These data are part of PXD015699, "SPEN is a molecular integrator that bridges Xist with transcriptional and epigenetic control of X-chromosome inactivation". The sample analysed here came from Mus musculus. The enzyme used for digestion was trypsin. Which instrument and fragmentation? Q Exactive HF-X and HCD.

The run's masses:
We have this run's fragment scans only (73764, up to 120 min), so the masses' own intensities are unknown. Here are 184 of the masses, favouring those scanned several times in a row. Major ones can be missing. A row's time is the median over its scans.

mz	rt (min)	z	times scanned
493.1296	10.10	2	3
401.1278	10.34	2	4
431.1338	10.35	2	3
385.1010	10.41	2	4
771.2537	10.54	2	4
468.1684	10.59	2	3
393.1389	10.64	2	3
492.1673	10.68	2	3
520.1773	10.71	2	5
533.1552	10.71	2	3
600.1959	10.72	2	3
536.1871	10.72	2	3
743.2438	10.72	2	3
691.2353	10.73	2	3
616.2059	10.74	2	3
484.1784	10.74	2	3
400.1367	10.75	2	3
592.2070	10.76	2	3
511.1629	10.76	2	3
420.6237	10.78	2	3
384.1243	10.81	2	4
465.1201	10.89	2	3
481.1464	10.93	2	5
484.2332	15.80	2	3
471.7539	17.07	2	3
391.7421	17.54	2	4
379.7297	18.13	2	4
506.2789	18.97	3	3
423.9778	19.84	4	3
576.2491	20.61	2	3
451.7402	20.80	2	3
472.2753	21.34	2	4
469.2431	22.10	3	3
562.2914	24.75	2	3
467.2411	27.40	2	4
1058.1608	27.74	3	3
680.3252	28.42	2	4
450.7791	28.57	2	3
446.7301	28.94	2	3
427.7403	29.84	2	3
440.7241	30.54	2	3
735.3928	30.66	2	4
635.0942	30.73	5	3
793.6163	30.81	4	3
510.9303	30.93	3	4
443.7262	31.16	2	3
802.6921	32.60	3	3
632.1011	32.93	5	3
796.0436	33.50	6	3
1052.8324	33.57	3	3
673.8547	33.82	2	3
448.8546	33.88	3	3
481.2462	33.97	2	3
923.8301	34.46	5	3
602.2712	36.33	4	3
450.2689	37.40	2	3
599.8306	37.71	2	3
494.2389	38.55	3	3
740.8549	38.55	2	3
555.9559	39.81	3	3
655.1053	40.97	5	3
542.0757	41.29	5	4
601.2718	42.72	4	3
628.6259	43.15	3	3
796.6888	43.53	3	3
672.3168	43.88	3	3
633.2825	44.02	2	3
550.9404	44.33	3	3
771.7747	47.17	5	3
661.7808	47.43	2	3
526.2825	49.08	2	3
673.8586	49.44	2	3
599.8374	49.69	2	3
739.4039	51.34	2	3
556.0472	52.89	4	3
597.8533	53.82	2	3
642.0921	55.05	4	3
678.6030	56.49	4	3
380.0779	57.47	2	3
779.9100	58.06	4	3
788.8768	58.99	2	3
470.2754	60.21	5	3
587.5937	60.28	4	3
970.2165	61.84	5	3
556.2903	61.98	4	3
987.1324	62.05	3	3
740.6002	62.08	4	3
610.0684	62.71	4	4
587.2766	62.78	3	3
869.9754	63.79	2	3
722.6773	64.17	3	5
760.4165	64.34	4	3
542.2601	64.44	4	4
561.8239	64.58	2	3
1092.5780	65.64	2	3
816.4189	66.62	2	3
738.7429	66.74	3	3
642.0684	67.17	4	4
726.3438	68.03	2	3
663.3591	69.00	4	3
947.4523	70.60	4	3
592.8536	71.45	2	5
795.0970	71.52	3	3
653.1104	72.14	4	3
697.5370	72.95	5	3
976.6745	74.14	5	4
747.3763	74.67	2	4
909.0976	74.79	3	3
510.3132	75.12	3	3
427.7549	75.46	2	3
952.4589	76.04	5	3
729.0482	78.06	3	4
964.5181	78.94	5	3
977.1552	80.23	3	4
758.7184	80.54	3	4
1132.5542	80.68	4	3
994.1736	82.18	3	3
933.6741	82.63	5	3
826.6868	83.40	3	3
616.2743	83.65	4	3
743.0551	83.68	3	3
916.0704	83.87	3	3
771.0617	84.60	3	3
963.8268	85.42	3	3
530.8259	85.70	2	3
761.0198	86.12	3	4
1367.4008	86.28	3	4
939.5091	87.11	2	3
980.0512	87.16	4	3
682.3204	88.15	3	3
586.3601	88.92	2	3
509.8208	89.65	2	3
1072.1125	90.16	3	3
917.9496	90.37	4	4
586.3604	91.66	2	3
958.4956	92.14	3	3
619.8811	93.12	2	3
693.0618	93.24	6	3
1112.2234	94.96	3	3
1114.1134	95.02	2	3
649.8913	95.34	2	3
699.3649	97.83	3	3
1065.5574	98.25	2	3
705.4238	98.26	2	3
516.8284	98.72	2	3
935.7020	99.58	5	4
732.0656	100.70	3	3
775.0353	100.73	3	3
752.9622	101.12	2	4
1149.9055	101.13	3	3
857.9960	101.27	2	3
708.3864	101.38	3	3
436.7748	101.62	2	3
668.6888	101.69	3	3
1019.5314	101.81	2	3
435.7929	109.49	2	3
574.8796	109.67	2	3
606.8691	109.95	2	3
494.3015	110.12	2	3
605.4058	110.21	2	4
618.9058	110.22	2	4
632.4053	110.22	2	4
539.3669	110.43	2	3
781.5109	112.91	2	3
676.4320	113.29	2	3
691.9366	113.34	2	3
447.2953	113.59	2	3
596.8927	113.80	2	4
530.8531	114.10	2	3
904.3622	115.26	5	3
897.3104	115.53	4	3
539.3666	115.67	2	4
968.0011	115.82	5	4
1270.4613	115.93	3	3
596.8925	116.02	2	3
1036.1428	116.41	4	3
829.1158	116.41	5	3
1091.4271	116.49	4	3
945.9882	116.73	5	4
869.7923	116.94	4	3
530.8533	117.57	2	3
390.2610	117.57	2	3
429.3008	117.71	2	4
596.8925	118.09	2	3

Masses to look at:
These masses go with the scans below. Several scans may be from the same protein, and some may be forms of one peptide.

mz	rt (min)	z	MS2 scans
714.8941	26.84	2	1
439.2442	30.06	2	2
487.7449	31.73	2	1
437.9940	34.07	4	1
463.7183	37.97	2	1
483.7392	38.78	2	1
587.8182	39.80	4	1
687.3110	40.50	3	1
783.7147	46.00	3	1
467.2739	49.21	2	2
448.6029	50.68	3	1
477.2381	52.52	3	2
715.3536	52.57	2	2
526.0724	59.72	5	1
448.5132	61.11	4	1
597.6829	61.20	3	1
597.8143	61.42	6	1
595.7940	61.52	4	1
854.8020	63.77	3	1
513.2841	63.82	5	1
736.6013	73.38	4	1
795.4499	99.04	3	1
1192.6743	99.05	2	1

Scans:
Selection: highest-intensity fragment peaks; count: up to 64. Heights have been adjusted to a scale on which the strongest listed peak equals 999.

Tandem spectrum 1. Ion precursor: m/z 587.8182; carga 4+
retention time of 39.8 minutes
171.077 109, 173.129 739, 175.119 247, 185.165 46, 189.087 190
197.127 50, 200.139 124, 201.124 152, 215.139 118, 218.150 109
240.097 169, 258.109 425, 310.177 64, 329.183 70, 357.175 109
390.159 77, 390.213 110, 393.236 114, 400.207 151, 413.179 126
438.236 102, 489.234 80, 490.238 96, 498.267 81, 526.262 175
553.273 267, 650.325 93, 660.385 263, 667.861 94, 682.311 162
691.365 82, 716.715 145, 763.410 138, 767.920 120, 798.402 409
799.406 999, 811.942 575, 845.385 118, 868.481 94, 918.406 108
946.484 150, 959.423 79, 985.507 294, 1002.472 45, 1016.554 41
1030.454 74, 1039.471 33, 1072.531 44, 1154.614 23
Explained peaks: 173.129 [a2]; 175.119 [y1]; 201.124 [b2]; 413.179 [int(STSH)]; 660.385 [y5]; 716.715 [y19³⁺]; 763.410 [y13²⁺]; 811.942 [y14²⁺]; 868.481 [y15²⁺]; 1016.554 [y8]
Suggested sequence: SLSTSHLPGLTTHNNKPFIQR (prob. 0.90)

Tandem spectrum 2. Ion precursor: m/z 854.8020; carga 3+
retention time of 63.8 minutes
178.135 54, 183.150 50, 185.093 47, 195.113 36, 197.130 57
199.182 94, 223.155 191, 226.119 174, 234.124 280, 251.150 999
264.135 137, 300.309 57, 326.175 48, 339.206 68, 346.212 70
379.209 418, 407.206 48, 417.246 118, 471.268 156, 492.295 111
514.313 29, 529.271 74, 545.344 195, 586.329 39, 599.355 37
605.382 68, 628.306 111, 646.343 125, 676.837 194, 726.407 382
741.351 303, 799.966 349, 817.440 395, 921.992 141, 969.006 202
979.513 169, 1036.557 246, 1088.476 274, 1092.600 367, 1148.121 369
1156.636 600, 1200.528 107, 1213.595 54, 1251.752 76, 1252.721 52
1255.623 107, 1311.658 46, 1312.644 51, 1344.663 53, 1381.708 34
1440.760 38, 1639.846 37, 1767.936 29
Explained peaks: 223.155 [a2]; 251.150 [b2]; 346.212 [y3]; 379.209 [b3]; 417.246 [y4]; 492.295 [b4]; 545.344 [y5]; 605.382 [b5]; 799.966 [y14²⁺]; 921.992 [y16²⁺]; 979.513 [y17²⁺]; 1092.600 [y19²⁺]; 1148.121 [y20-NH3²⁺]; 1156.636 [y20²⁺]
Suggested sequence: LHQLLDEDLRQTVEVLDKAQAK (prob. 0.90)

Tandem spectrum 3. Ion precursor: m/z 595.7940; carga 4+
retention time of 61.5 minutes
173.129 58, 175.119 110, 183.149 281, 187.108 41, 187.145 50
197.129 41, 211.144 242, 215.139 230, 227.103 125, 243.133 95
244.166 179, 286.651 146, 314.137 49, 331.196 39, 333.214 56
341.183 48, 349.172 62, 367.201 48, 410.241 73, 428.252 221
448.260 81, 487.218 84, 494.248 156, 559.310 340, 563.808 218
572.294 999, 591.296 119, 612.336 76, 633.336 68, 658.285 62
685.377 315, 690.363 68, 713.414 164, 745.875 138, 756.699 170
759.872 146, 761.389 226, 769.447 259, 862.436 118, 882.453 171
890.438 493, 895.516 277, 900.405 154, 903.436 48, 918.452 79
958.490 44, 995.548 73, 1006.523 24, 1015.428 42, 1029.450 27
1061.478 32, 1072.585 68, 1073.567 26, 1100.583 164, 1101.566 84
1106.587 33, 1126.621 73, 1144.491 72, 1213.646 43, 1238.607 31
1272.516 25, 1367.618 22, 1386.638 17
Explained peaks: 215.139 [a2]; 243.133 [b2]; 349.172 [y3]; 494.248 [y12³⁺]; 591.296 [y5]; 862.436 [y14²⁺]; 882.453 [y7]; 900.405 [b7]; 995.548 [y8]; 1106.587 [y9-NH3]; 1238.607 [y10]; 1367.618 [b11-H2O]
Suggested sequence: LEEREQDIEDQLYKLESDK (prob. 0.90)

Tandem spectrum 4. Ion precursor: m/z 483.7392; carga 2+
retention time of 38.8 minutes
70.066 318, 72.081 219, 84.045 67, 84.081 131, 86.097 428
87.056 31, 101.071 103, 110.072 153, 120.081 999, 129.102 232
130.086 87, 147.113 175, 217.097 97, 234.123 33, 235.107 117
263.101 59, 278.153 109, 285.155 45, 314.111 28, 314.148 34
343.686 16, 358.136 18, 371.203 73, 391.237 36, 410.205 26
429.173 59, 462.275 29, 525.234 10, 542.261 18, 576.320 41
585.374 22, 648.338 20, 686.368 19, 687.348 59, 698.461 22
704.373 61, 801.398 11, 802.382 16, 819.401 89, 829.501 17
Explained peaks: 84.045 [Q-NH3 immonium]; 84.081 [K-NH3 immonium]; 86.097 [L/I immonium]; 87.056 [N immonium]; 101.071 [Q immonium]; 120.081 [F immonium]; 129.102 [y1-H2O]; 130.086 [y1-NH3]; 147.113 [y1]; 235.107 [a2]; 263.101 [b2]; 278.153 [y2]; 314.148 [int(QNA)]; 358.136 [int(DQN)]; 391.237 [y3]; 410.205 [y7²⁺]; 429.173 [int(DQNA)]; 462.275 [y4]; 576.320 [y5]; 687.348 [y6-NH3]; 704.373 [y6]; 801.398 [y7-H2O]; 802.382 [y7-NH3]; 819.401 [y7]
Suggested sequence: FDQNAIMK (prob. 0.99)

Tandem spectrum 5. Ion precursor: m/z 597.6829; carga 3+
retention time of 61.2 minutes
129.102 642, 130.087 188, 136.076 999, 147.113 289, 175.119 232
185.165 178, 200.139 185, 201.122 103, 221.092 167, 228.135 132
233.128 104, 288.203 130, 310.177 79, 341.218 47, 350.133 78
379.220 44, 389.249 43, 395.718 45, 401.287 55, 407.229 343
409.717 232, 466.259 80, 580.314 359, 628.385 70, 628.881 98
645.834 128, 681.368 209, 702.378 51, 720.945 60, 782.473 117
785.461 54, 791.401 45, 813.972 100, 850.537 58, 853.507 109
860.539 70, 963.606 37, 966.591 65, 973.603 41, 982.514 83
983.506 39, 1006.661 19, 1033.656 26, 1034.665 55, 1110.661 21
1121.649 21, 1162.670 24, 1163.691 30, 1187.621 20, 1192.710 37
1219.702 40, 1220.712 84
Explained peaks: 129.102 [y1-H2O]; 130.087 [y1-NH3]; 147.113 [y1]; 409.717 [b7²⁺]; 466.259 [b8²⁺]; 580.314 [b10²⁺]; 645.834 [b11²⁺]; 681.368 [b6]; 702.378 [b12²⁺]; 973.603 [y8]; 1110.661 [y9]; 1192.710 [y10-NH3]
Suggested sequence: RQPEAVHLLDMILKK (prob. 0.99)

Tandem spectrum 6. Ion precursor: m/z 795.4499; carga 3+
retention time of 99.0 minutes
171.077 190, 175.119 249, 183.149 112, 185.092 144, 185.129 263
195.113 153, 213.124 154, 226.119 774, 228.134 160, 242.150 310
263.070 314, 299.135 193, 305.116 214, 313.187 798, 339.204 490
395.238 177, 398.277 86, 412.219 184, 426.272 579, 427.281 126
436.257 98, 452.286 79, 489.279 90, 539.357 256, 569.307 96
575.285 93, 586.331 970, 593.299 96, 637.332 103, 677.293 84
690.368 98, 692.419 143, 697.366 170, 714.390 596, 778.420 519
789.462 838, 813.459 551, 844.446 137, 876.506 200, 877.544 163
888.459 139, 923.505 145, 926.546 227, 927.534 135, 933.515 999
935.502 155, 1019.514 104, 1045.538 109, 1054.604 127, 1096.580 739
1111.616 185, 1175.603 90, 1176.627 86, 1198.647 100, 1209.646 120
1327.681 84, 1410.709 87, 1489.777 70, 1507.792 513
Explained peaks: 175.119 [y1]; 185.092 [int(PS)]; 185.129 [b2]; 226.119 [int(PQ)]; 228.134 [int(NL)]; 242.150 [int(LQ)]; 299.135 [int(PSN)]; 313.187 [b3]; 339.204 [int(LPQ)]; 395.238 [y7²⁺]; 398.277 [a4]; 412.219 [int(IPSN)]; 426.272 [b4]; 436.257 [int(PQIP)]; 452.286 [int(QILP)]; 539.357 [b5]; 575.285 [int(PSNLY)]; 637.332 [int(PQIPSN)]; 692.419 [y6]; 697.366 [y13-NH3²⁺]; 789.462 [y7]; 876.506 [y8]; 877.544 [b8]; 923.505 [y17²⁺]; 933.515 [y9]; 1096.580 [y10]; 1489.777 [y14-H2O]; 1507.792 [y14]
Suggested sequence: ALQILPQIPSNLYGSPGSIFIR (prob. 0.99)

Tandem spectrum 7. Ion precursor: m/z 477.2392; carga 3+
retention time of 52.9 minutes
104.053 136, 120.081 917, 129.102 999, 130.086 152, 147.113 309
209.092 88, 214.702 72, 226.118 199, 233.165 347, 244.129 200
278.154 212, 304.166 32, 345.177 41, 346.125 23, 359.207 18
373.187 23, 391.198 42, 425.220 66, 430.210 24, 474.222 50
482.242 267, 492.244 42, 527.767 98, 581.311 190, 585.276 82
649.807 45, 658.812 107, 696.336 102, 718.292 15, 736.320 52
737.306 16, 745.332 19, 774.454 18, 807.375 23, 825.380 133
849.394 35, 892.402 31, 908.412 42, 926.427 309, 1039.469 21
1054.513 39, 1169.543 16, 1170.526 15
Explained peaks: 104.053 [M immonium]; 120.081 [F immonium]; 129.102 [y1-H2O]; 130.086 [y1-NH3]; 147.113 [y1]; 233.165 [a2]; 244.129 [b4-NH3²⁺]; 278.154 [y2]; 304.166 [int(VGF)]; 345.177 [int(DKT)]; 346.125 [int(TED)]; 391.198 [int(FDK)]; 425.220 [y3]; 474.222 [int(DKTE)]; 482.242 [y4]; 492.244 [int(FDKT)]; 527.767 [y9²⁺]; 581.311 [y5]; 585.276 [y10²⁺]; 649.807 [y11-H2O²⁺]; 658.812 [y11²⁺]; 696.336 [y6]; 807.375 [y7-H2O]; 825.380 [y7]; 849.394 [b7]; 908.412 [y8-H2O]; 926.427 [y8]; 1054.513 [y9]; 1169.543 [y10]
Suggested sequence: LFDKTEDVGFMK (prob. 0.99)

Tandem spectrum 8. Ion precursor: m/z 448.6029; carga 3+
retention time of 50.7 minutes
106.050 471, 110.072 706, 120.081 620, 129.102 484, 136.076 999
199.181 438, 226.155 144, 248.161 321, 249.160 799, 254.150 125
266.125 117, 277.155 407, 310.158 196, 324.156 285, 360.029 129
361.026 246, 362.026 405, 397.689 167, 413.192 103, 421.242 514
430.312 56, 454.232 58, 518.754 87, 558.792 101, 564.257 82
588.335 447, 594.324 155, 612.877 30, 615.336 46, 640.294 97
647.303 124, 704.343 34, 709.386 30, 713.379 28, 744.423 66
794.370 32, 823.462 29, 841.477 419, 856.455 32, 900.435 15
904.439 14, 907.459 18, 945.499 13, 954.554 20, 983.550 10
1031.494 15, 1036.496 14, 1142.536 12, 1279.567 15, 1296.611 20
Explained peaks: 129.102 [y1-H2O]; 136.076 [Y immonium]; 226.155 [int(PK)]; 248.161 [y2]; 249.160 [a2]; 254.150 [int(PGV)]; 277.155 [b2]; 421.242 [y8²⁺]; 588.335 [y5]; 594.324 [int(PGVPKD)]; 744.423 [y7]; 823.462 [y8-H2O]; 841.477 [y8]; 954.554 [y9]
Suggested sequence: LYIIPGVPKDTK (prob. 0.99)

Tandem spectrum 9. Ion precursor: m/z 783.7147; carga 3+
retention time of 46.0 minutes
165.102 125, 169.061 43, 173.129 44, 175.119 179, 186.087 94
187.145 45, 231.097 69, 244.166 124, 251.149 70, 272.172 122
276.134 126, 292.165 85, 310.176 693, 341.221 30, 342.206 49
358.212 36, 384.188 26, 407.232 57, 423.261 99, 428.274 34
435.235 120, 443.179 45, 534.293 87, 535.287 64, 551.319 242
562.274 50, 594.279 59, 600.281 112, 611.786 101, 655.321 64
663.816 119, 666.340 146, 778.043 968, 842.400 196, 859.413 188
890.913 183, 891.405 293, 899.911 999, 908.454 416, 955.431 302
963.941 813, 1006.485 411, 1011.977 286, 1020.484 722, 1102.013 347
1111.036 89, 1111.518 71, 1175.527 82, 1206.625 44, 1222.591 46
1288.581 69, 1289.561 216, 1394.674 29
Explained peaks: 292.165 [y2-H2O]; 310.176 [y2]; 384.188 [b6-NH3²⁺]; 423.261 [y3]; 534.293 [y4-NH3]; 551.319 [y4]; 663.816 [b10²⁺]; 666.340 [y5]; 778.043 [precursor-NH3³⁺]; 842.400 [b13²⁺]; 890.913 [b14-H2O²⁺]; 891.405 [b14-NH3²⁺]; 899.911 [b14²⁺]; 955.431 [b15-NH3²⁺]; 963.941 [b15²⁺]; 1011.977 [b16-NH3²⁺]; 1020.484 [b16²⁺]; 1102.013 [b17²⁺]; 1111.036 [y17²⁺]
Suggested sequence: QQERLEEREQDIEDQLYK (prob. 0.90)

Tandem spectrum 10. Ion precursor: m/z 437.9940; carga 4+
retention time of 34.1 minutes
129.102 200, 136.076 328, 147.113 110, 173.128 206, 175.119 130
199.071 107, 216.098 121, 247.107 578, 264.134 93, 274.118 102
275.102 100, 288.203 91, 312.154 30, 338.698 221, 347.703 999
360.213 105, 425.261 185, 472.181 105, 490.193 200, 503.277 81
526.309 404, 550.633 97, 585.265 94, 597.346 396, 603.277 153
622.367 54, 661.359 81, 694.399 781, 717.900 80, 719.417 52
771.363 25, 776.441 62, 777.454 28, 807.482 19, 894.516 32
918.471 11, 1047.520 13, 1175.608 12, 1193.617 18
Explained peaks: 129.102 [y1-H2O]; 136.076 [Y immonium]; 147.113 [y1]; 550.633 [y13³⁺]; 661.359 [y10²⁺]; 717.900 [y11²⁺]; 1175.608 [y9-H2O]; 1193.617 [y9]
Suggested sequence: VSQLKEEVRLQYEK (prob. 0.90)
Another precursor seems to contribute: QYESLPATHIR, 3+, precursor 438.90. Ions: 175.119 [y1]; 288.203 [y2]; 425.261 [y3]; 526.309 [y4]; 597.346 [y5]; 694.399 [y6]; 807.482 [y7]; 894.516 [y8]

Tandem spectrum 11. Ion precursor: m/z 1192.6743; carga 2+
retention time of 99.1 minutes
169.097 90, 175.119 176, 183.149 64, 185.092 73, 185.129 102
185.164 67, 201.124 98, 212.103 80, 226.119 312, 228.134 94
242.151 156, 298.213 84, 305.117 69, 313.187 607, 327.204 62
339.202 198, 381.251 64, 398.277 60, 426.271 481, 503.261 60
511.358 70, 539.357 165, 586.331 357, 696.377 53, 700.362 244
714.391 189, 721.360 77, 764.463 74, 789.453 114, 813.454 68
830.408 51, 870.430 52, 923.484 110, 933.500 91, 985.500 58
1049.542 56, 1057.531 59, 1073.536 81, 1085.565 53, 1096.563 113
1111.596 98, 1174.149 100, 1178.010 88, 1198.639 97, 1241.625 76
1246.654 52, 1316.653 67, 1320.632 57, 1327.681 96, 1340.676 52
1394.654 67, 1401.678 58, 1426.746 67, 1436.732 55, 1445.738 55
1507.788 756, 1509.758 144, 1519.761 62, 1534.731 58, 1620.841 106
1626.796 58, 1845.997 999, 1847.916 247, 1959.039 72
The same neutral mass as scan 6, at another charge and at about the same time. Shared peaks include that scan's b4, b5, y1, y7, y9, y10, y14 and y17²⁺.
Explained peaks: 175.119 [y1]; 185.092 [int(PS)]; 185.129 [b2]; 201.124 [int(SI)]; 226.119 [int(PQ)]; 228.134 [int(NL)]; 242.151 [int(LQ)]; 313.187 [b3]; 339.202 [int(LPQ)]; 398.277 [a4]; 426.271 [b4]; 511.358 [a5]; 539.357 [b5]; 764.463 [b7]; 789.453 [y7]; 923.484 [y17²⁺]; 933.500 [y9]; 1096.563 [y10]; 1507.788 [y14]; 1845.997 [y17]; 1959.039 [y18]
Suggested sequence: ALQILPQIPSNLYGSPGSIFIR (prob. 0.90)

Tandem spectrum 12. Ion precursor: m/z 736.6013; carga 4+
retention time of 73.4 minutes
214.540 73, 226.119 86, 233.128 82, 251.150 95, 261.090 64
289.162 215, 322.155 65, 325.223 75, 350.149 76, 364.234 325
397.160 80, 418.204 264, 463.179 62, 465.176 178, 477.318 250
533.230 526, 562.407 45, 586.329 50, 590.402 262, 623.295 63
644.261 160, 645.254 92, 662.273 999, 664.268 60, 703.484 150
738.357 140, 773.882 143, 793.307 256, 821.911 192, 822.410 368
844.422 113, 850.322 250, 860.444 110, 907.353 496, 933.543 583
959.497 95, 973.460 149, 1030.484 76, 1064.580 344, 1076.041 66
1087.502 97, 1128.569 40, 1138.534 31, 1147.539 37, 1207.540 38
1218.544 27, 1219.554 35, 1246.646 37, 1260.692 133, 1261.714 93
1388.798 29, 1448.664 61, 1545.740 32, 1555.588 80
Explained peaks: 251.150 [int(LH)]; 261.090 [int(ME)]; 289.162 [y2]; 325.223 [int(PVK)]; 364.234 [b3]; 397.160 [y6²⁺]; 418.204 [y3]; 463.179 [int(PYSD)]; 477.318 [b4]; 533.230 [y4]; 562.407 [a5]; 590.402 [b5]; 644.261 [y5-H2O]; 645.254 [y5-NH3]; 662.273 [y5]; 703.484 [b6]; 793.307 [y6]; 907.353 [y8]; 933.543 [b8]; 1064.580 [b9]; 1076.041 [b20²⁺]; 1260.692 [b11]; 1388.798 [b12]; 1555.588 [y14]
Suggested sequence: LLHLLLDDMPVKPYSDGEGGMEDENR (prob. 0.99)

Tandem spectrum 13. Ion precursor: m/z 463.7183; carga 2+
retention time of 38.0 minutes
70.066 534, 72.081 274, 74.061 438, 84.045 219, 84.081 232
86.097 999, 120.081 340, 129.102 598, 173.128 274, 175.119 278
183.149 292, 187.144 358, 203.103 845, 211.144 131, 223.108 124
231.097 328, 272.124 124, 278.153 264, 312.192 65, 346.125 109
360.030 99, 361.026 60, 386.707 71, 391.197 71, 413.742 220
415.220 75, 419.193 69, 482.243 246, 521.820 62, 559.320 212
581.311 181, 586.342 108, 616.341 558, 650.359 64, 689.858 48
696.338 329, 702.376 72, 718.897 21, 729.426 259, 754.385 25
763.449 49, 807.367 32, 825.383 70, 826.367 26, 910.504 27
Relative to scan 7, this peptide measures about 503.27 Da lighter. Recurring here: scan 7's y2, y4, y5, y6 and y7. Moved by the same mass: that scan's b7 to 346.125 (b3 here).
Explained peaks: 72.081 [V immonium]; 74.061 [a1]; 84.045 [E-H2O immonium]; 84.081 [K-NH3 immonium]; 120.081 [F immonium]; 129.102 [y1-H2O]; 203.103 [a2]; 231.097 [b2]; 272.124 [int(DVG)]; 278.153 [y2]; 346.125 [b3]; 419.193 [int(DVGF)]; 482.243 [y4]; 581.311 [y5]; 696.338 [y6]; 807.367 [y7-H2O]; 825.383 [y7]
Suggested sequence: TEDVGFMK (prob. 0.99)

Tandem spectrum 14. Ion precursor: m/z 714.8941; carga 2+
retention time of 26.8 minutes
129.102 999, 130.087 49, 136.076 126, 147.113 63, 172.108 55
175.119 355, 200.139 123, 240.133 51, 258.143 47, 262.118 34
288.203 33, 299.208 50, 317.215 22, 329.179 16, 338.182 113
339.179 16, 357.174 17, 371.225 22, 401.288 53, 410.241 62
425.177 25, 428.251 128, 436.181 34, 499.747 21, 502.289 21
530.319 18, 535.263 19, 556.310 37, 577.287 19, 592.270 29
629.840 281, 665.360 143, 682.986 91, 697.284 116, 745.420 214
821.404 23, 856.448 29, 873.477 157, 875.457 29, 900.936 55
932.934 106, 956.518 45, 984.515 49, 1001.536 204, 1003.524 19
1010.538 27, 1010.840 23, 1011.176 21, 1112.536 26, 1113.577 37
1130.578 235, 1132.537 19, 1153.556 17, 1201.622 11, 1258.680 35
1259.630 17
Explained peaks: 175.119 [y1]; 200.139 [int(AK)]; 240.133 [int(KE-H2O)]; 258.143 [int(KE)]; 288.203 [y2]; 299.208 [b3]; 329.179 [int(AKE)]; 401.288 [y3]; 410.241 [b4-H2O]; 428.251 [b4]; 556.310 [b5]; 629.840 [y11²⁺]; 665.360 [y12²⁺]; 745.420 [y7]; 856.448 [y8-NH3]; 873.477 [y8]; 984.515 [y9-NH3]; 1001.536 [y9]; 1130.578 [y10]; 1258.680 [y11]
Suggested sequence: VAKEQQGSAELLR (prob. 0.99)

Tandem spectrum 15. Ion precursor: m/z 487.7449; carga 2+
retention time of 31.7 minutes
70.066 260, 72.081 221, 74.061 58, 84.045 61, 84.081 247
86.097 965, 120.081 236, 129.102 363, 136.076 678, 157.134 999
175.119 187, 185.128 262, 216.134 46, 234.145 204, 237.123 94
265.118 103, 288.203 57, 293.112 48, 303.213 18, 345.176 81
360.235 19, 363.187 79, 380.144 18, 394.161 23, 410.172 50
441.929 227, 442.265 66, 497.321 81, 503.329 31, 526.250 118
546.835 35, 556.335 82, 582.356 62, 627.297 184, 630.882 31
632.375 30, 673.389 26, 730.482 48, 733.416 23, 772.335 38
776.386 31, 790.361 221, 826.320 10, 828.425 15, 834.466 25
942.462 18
Explained peaks: 74.061 [T immonium]; 84.045 [E-H2O immonium]; 84.081 [K-NH3 immonium]; 86.097 [L/I immonium]; 129.102 [y1-H2O]; 136.076 [Y immonium]; 157.134 [a2]; 185.128 [b2]; 216.134 [y2-H2O]; 234.145 [y2]; 237.123 [int(YT-CO)]; 265.118 [int(YT)]; 293.112 [int(YE)]; 345.176 [y3-H2O]; 363.187 [y3]; 380.144 [int(YES)]; 394.161 [int(TYE)]; 526.250 [y4]; 627.297 [y5]; 790.361 [y6]
Suggested sequence: ALYTYESK (prob. 0.99)

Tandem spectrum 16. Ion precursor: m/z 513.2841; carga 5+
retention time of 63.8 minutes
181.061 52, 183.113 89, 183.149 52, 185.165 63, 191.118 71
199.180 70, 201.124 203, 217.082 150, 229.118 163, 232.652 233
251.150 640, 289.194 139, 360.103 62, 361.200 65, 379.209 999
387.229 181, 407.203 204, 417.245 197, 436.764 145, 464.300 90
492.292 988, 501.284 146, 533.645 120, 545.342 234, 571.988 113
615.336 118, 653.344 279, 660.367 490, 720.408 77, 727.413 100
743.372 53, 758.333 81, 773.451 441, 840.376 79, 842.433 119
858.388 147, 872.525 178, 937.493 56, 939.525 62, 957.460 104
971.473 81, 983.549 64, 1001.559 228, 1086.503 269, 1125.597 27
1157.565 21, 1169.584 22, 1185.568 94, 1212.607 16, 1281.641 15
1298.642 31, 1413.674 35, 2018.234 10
Same neutral mass as scan 2, at another charge and at about the same time. Shared peaks include that scan's b2, b3, b4, y4 and y5.
Explained peaks: 201.124 [y2-NH3]; 229.118 [int(LD)]; 251.150 [b2]; 360.103 [int(DED)]; 361.200 [b3-H2O]; 379.209 [b3]; 387.229 [y7²⁺]; 417.245 [y4]; 436.764 [y8²⁺]; 464.300 [a4]; 492.292 [b4]; 501.284 [y9²⁺]; 533.645 [y14³⁺]; 545.342 [y5]; 571.988 [y15³⁺]; 653.344 [y17³⁺]; 660.367 [y6]; 720.408 [b6]; 773.451 [y7]; 872.525 [y8]; 983.549 [y9-H2O]; 1001.559 [y9]
Suggested sequence: LHQLLDEDLRQTVEVLDKAQAK (prob. 0.99)

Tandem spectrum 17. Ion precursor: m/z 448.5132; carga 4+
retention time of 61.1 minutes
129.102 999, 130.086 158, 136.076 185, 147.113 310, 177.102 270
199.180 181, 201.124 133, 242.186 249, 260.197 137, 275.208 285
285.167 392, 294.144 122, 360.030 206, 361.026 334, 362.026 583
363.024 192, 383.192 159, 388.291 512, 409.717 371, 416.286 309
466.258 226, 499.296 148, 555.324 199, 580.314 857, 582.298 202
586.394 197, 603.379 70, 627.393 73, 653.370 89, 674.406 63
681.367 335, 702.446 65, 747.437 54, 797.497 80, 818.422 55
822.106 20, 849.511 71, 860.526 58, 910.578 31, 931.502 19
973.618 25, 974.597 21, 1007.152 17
The same neutral mass as scan 5, at another charge and at about the same time. The peaks in common include that scan's b6, b7²⁺, b8²⁺, b10²⁺, y1 and y8.
Explained peaks: 129.102 [y1-H2O]; 130.086 [y1-NH3]; 147.113 [y1]; 242.186 [int(LK)]; 275.208 [y2]; 285.167 [b2]; 388.291 [y3]; 409.717 [b7²⁺]; 466.258 [b8²⁺]; 580.314 [b10²⁺]; 582.298 [b5]; 653.370 [a6]; 681.367 [b6]; 747.437 [y6]; 818.422 [b7]; 860.526 [y7]; 931.502 [b8]; 973.618 [y8]
Suggested sequence: RQPEAVHLLDMILKK (prob. 0.99)

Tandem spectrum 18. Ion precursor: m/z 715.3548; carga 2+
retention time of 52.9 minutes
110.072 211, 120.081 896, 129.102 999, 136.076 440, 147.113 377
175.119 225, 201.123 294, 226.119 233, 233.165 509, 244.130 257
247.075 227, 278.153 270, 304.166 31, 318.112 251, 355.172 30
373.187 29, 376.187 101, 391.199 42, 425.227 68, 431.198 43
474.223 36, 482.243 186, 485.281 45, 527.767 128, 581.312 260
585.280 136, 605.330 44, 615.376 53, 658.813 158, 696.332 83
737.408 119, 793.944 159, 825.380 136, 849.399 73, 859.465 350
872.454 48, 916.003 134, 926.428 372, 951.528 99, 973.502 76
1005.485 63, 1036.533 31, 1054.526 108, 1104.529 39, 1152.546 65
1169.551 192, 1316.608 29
The same neutral mass as scan 7, in a different charge state and at about the same time. The peaks in common include that scan's y6, y7, y8, y9, y9²⁺, y10, y10²⁺ and y11²⁺.
Explained peaks: 120.081 [F immonium]; 129.102 [y1-H2O]; 147.113 [y1]; 233.165 [a2]; 244.130 [int(DK)]; 278.153 [y2]; 304.166 [int(VGF)]; 376.187 [b3]; 391.199 [int(FDK)]; 474.223 [int(DKTE)]; 482.243 [y4]; 527.767 [y9²⁺]; 581.312 [y5]; 585.280 [y10²⁺]; 605.330 [b5]; 658.813 [y11²⁺]; 696.332 [y6]; 825.380 [y7]; 849.399 [b7]; 926.428 [y8]; 1005.485 [b9]; 1054.526 [y9]; 1169.551 [y10]; 1316.608 [y11]
Suggested sequence: LFDKTEDVGFMK (prob. 0.99)

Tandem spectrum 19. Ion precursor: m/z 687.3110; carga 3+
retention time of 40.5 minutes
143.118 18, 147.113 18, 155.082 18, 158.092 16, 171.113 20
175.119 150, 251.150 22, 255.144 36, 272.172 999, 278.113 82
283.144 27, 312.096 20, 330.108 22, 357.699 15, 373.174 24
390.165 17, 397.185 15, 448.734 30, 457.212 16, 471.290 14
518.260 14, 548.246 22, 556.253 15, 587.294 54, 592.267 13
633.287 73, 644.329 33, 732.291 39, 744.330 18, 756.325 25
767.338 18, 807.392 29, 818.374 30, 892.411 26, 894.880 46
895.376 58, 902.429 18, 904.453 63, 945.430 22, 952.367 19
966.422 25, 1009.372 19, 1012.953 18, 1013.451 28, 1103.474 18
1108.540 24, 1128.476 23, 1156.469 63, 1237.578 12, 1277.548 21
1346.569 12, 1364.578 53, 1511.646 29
Explained peaks: 158.092 [y1-NH3]; 175.119 [y1]; 255.144 [y2-NH3]; 272.172 [y2]; 278.113 [b3]; 373.174 [int(EKD)]; 390.165 [int(PYE)]; 518.260 [int(PYEK)]; 633.287 [int(PYEKD)]; 807.392 [y6]; 818.374 [y14²⁺]; 894.880 [b16²⁺]; 895.376 [b16²⁺ iso1]; 904.453 [y7]; 1108.540 [y9]; 1128.476 [a11]; 1156.469 [b11]; 1237.578 [y10]
Suggested sequence: GGYFSSSHEGFPYEKDPR (prob. 0.99)

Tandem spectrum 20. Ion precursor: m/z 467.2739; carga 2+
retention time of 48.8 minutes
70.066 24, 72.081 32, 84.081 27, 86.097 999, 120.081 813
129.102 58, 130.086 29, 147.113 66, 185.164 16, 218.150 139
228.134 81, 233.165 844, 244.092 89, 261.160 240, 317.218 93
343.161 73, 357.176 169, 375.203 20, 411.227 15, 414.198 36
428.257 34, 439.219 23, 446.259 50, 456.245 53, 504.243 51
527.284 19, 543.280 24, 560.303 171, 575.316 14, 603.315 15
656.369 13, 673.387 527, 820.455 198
Explained peaks: 72.081 [V immonium]; 84.081 [K-NH3 immonium]; 86.097 [L/I immonium]; 120.081 [F immonium]; 129.102 [y1-H2O]; 130.086 [y1-NH3]; 147.113 [y1]; 218.150 [y2]; 228.134 [int(LN)]; 233.165 [a2]; 244.092 [int(NE)]; 261.160 [b2]; 317.218 [y3]; 343.161 [int(NEV)]; 357.176 [int(LNE)]; 375.203 [int(FLN)]; 414.198 [int(NEVA)]; 446.259 [y4]; 456.245 [int(LNEV)]; 504.243 [int(FLNE)]; 543.280 [y5-NH3]; 560.303 [y5]; 673.387 [y6]; 820.455 [y7]
Suggested sequence: LFLNEVAK (prob. 0.99)

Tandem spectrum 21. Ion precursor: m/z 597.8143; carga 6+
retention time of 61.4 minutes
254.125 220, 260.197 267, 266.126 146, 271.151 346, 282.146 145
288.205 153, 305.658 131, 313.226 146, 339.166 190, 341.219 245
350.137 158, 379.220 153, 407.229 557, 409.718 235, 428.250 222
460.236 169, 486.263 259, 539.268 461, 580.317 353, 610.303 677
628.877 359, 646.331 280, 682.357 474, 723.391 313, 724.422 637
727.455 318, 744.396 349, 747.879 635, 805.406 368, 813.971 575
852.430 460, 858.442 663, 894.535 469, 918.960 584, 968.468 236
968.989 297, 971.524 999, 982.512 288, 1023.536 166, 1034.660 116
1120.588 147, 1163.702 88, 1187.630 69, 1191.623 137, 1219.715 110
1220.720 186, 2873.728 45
Explained peaks: 254.125 [b2-NH3]; 260.197 [y2]; 266.126 [int(GAH)]; 271.151 [b2]; 305.658 [b6²⁺]; 539.268 [b5]; 610.303 [b6]; 682.357 [y18³⁺]; 723.391 [b7]; 852.430 [b8]; 1191.623 [b11-NH3]
Suggested sequence: NRPGNALEKEVESIGAHLNAYSTREHTAYLIK (prob. 0.90)

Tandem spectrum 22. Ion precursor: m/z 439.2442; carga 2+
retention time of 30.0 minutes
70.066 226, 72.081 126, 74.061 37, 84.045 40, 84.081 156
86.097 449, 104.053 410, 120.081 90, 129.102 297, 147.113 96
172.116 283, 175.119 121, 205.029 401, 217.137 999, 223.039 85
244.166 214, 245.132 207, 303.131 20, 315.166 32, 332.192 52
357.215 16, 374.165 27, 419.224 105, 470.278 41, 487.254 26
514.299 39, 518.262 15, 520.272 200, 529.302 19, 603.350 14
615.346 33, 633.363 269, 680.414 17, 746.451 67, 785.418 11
Explained peaks: 74.061 [T immonium]; 84.081 [K-NH3 immonium]; 86.097 [L/I immonium]; 104.053 [M immonium]; 129.102 [y1-H2O]; 147.113 [y1]; 217.137 [a2]; 245.132 [b2]; 303.131 [int(TSN)]; 315.166 [y3-NH3]; 332.192 [y3]; 374.165 [int(TSNA)]; 419.224 [y4]; 520.272 [y5]; 615.346 [y6-H2O]; 633.363 [y6]
Suggested sequence: MLLTSNAK (prob. 0.99)

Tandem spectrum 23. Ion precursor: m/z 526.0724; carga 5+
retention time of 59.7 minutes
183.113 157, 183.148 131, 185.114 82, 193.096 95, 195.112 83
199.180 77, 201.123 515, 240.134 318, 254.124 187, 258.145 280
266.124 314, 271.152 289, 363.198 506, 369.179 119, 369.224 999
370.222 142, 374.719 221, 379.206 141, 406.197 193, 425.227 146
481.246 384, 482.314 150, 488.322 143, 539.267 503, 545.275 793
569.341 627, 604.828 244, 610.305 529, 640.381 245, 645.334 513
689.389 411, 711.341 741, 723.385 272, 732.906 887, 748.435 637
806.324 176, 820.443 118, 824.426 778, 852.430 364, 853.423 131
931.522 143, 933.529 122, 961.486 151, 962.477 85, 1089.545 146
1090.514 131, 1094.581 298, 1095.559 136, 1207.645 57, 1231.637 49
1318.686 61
Against scan 21, the neutral mass is about 955.52 Da lighter. The peaks in common include that scan's b2, b5, b6, b7 and b8.
Explained peaks: 183.113 [int(SI-H2O)]; 201.123 [int(SI)]; 240.134 [int(EK-H2O)]; 254.124 [b2-NH3]; 258.145 [int(EK)]; 266.124 [int(GAH)]; 271.152 [b2]; 363.198 [y3]; 379.206 [int(IGAH)]; 425.227 [b4]; 481.246 [y8²⁺]; 539.267 [b5]; 545.275 [y10²⁺]; 604.828 [b11²⁺]; 610.305 [b6]; 645.334 [y12²⁺]; 711.341 [y6]; 723.385 [b7]; 824.426 [y7]; 852.430 [b8]; 961.486 [y8]; 1089.545 [y10]
Suggested sequence: NRPGNALEKEVESIGAHLNAYSTR (prob. 0.99)

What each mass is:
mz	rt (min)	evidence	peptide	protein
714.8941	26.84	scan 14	VAKEQQGSAELLR	Nup205
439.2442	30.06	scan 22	MLLTSNAK	Ints2
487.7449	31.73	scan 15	ALYTYESK	Nup205
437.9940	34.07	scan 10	VSQLKEEVRLQYEK	Trim8
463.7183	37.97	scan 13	TEDVGFMK	Trim8
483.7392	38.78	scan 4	FDQNAIMK	Dcp2
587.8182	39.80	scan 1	SLSTSHLPGLTTHNNKPFIQR	Shroom4
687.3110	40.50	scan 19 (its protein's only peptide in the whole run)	GGYFSSSHEGFPYEKDPR	Etv5 (rests on one peptide)
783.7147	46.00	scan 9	QQERLEEREQDIEDQLYK	Trim8
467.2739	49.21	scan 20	LFLNEVAK	Trim8
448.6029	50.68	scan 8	LYIIPGVPKDTK	Dcp2
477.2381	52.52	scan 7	LFDKTEDVGFMK	Trim8
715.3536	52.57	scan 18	LFDKTEDVGFMK	Trim8
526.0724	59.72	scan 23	NRPGNALEKEVESIGAHLNAYSTR	Uqcrc1
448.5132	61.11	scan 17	RQPEAVHLLDMILKK	Nup205
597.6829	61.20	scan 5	RQPEAVHLLDMILKK	Nup205
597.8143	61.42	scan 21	NRPGNALEKEVESIGAHLNAYSTREHTAYLIK	Uqcrc1
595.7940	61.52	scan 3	LEEREQDIEDQLYKLESDK	Trim8
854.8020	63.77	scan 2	LHQLLDEDLRQTVEVLDKAQAK	Trim8
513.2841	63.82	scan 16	LHQLLDEDLRQTVEVLDKAQAK	Trim8
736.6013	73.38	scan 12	LLHLLLDDMPVKPYSDGEGGMEDENR	Nup205
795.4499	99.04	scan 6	ALQILPQIPSNLYGSPGSIFIR	Tab3
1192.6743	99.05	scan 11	ALQILPQIPSNLYGSPGSIFIR	Tab3

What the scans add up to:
- Scans 2, 3, 7, 9, 10, 13, 16, 18 and 20: 7 peptides of E3 ubiquitin-protein ligase TRIM8 (Trim8, Q99PJ2). These scans cover residues 196-218, 225-260, 289-300 and 332-339 of its 551 residues.
- Scans 4 and 8: 2 peptides of m7GpppN-mRNA hydrolase (Dcp2, Q9CYC6). These scans cover residues 174-185 and 411-418 of its 422 residues.
- Scans 5, 12, 14, 15 and 17: 4 peptides of MKIAA0225 protein (Nup205, Q6ZQG1). These scans cover residues 90-104, 1198-1223, 1608-1615 and 1622-1634 of its 2067 residues.
- Scans 21 and 23: 2 peptides of Cytochrome b-c1 complex subunit 1, mitochondrial (Uqcrc1, Q9CZ13). These scans cover residues 103-134 of its 480 residues.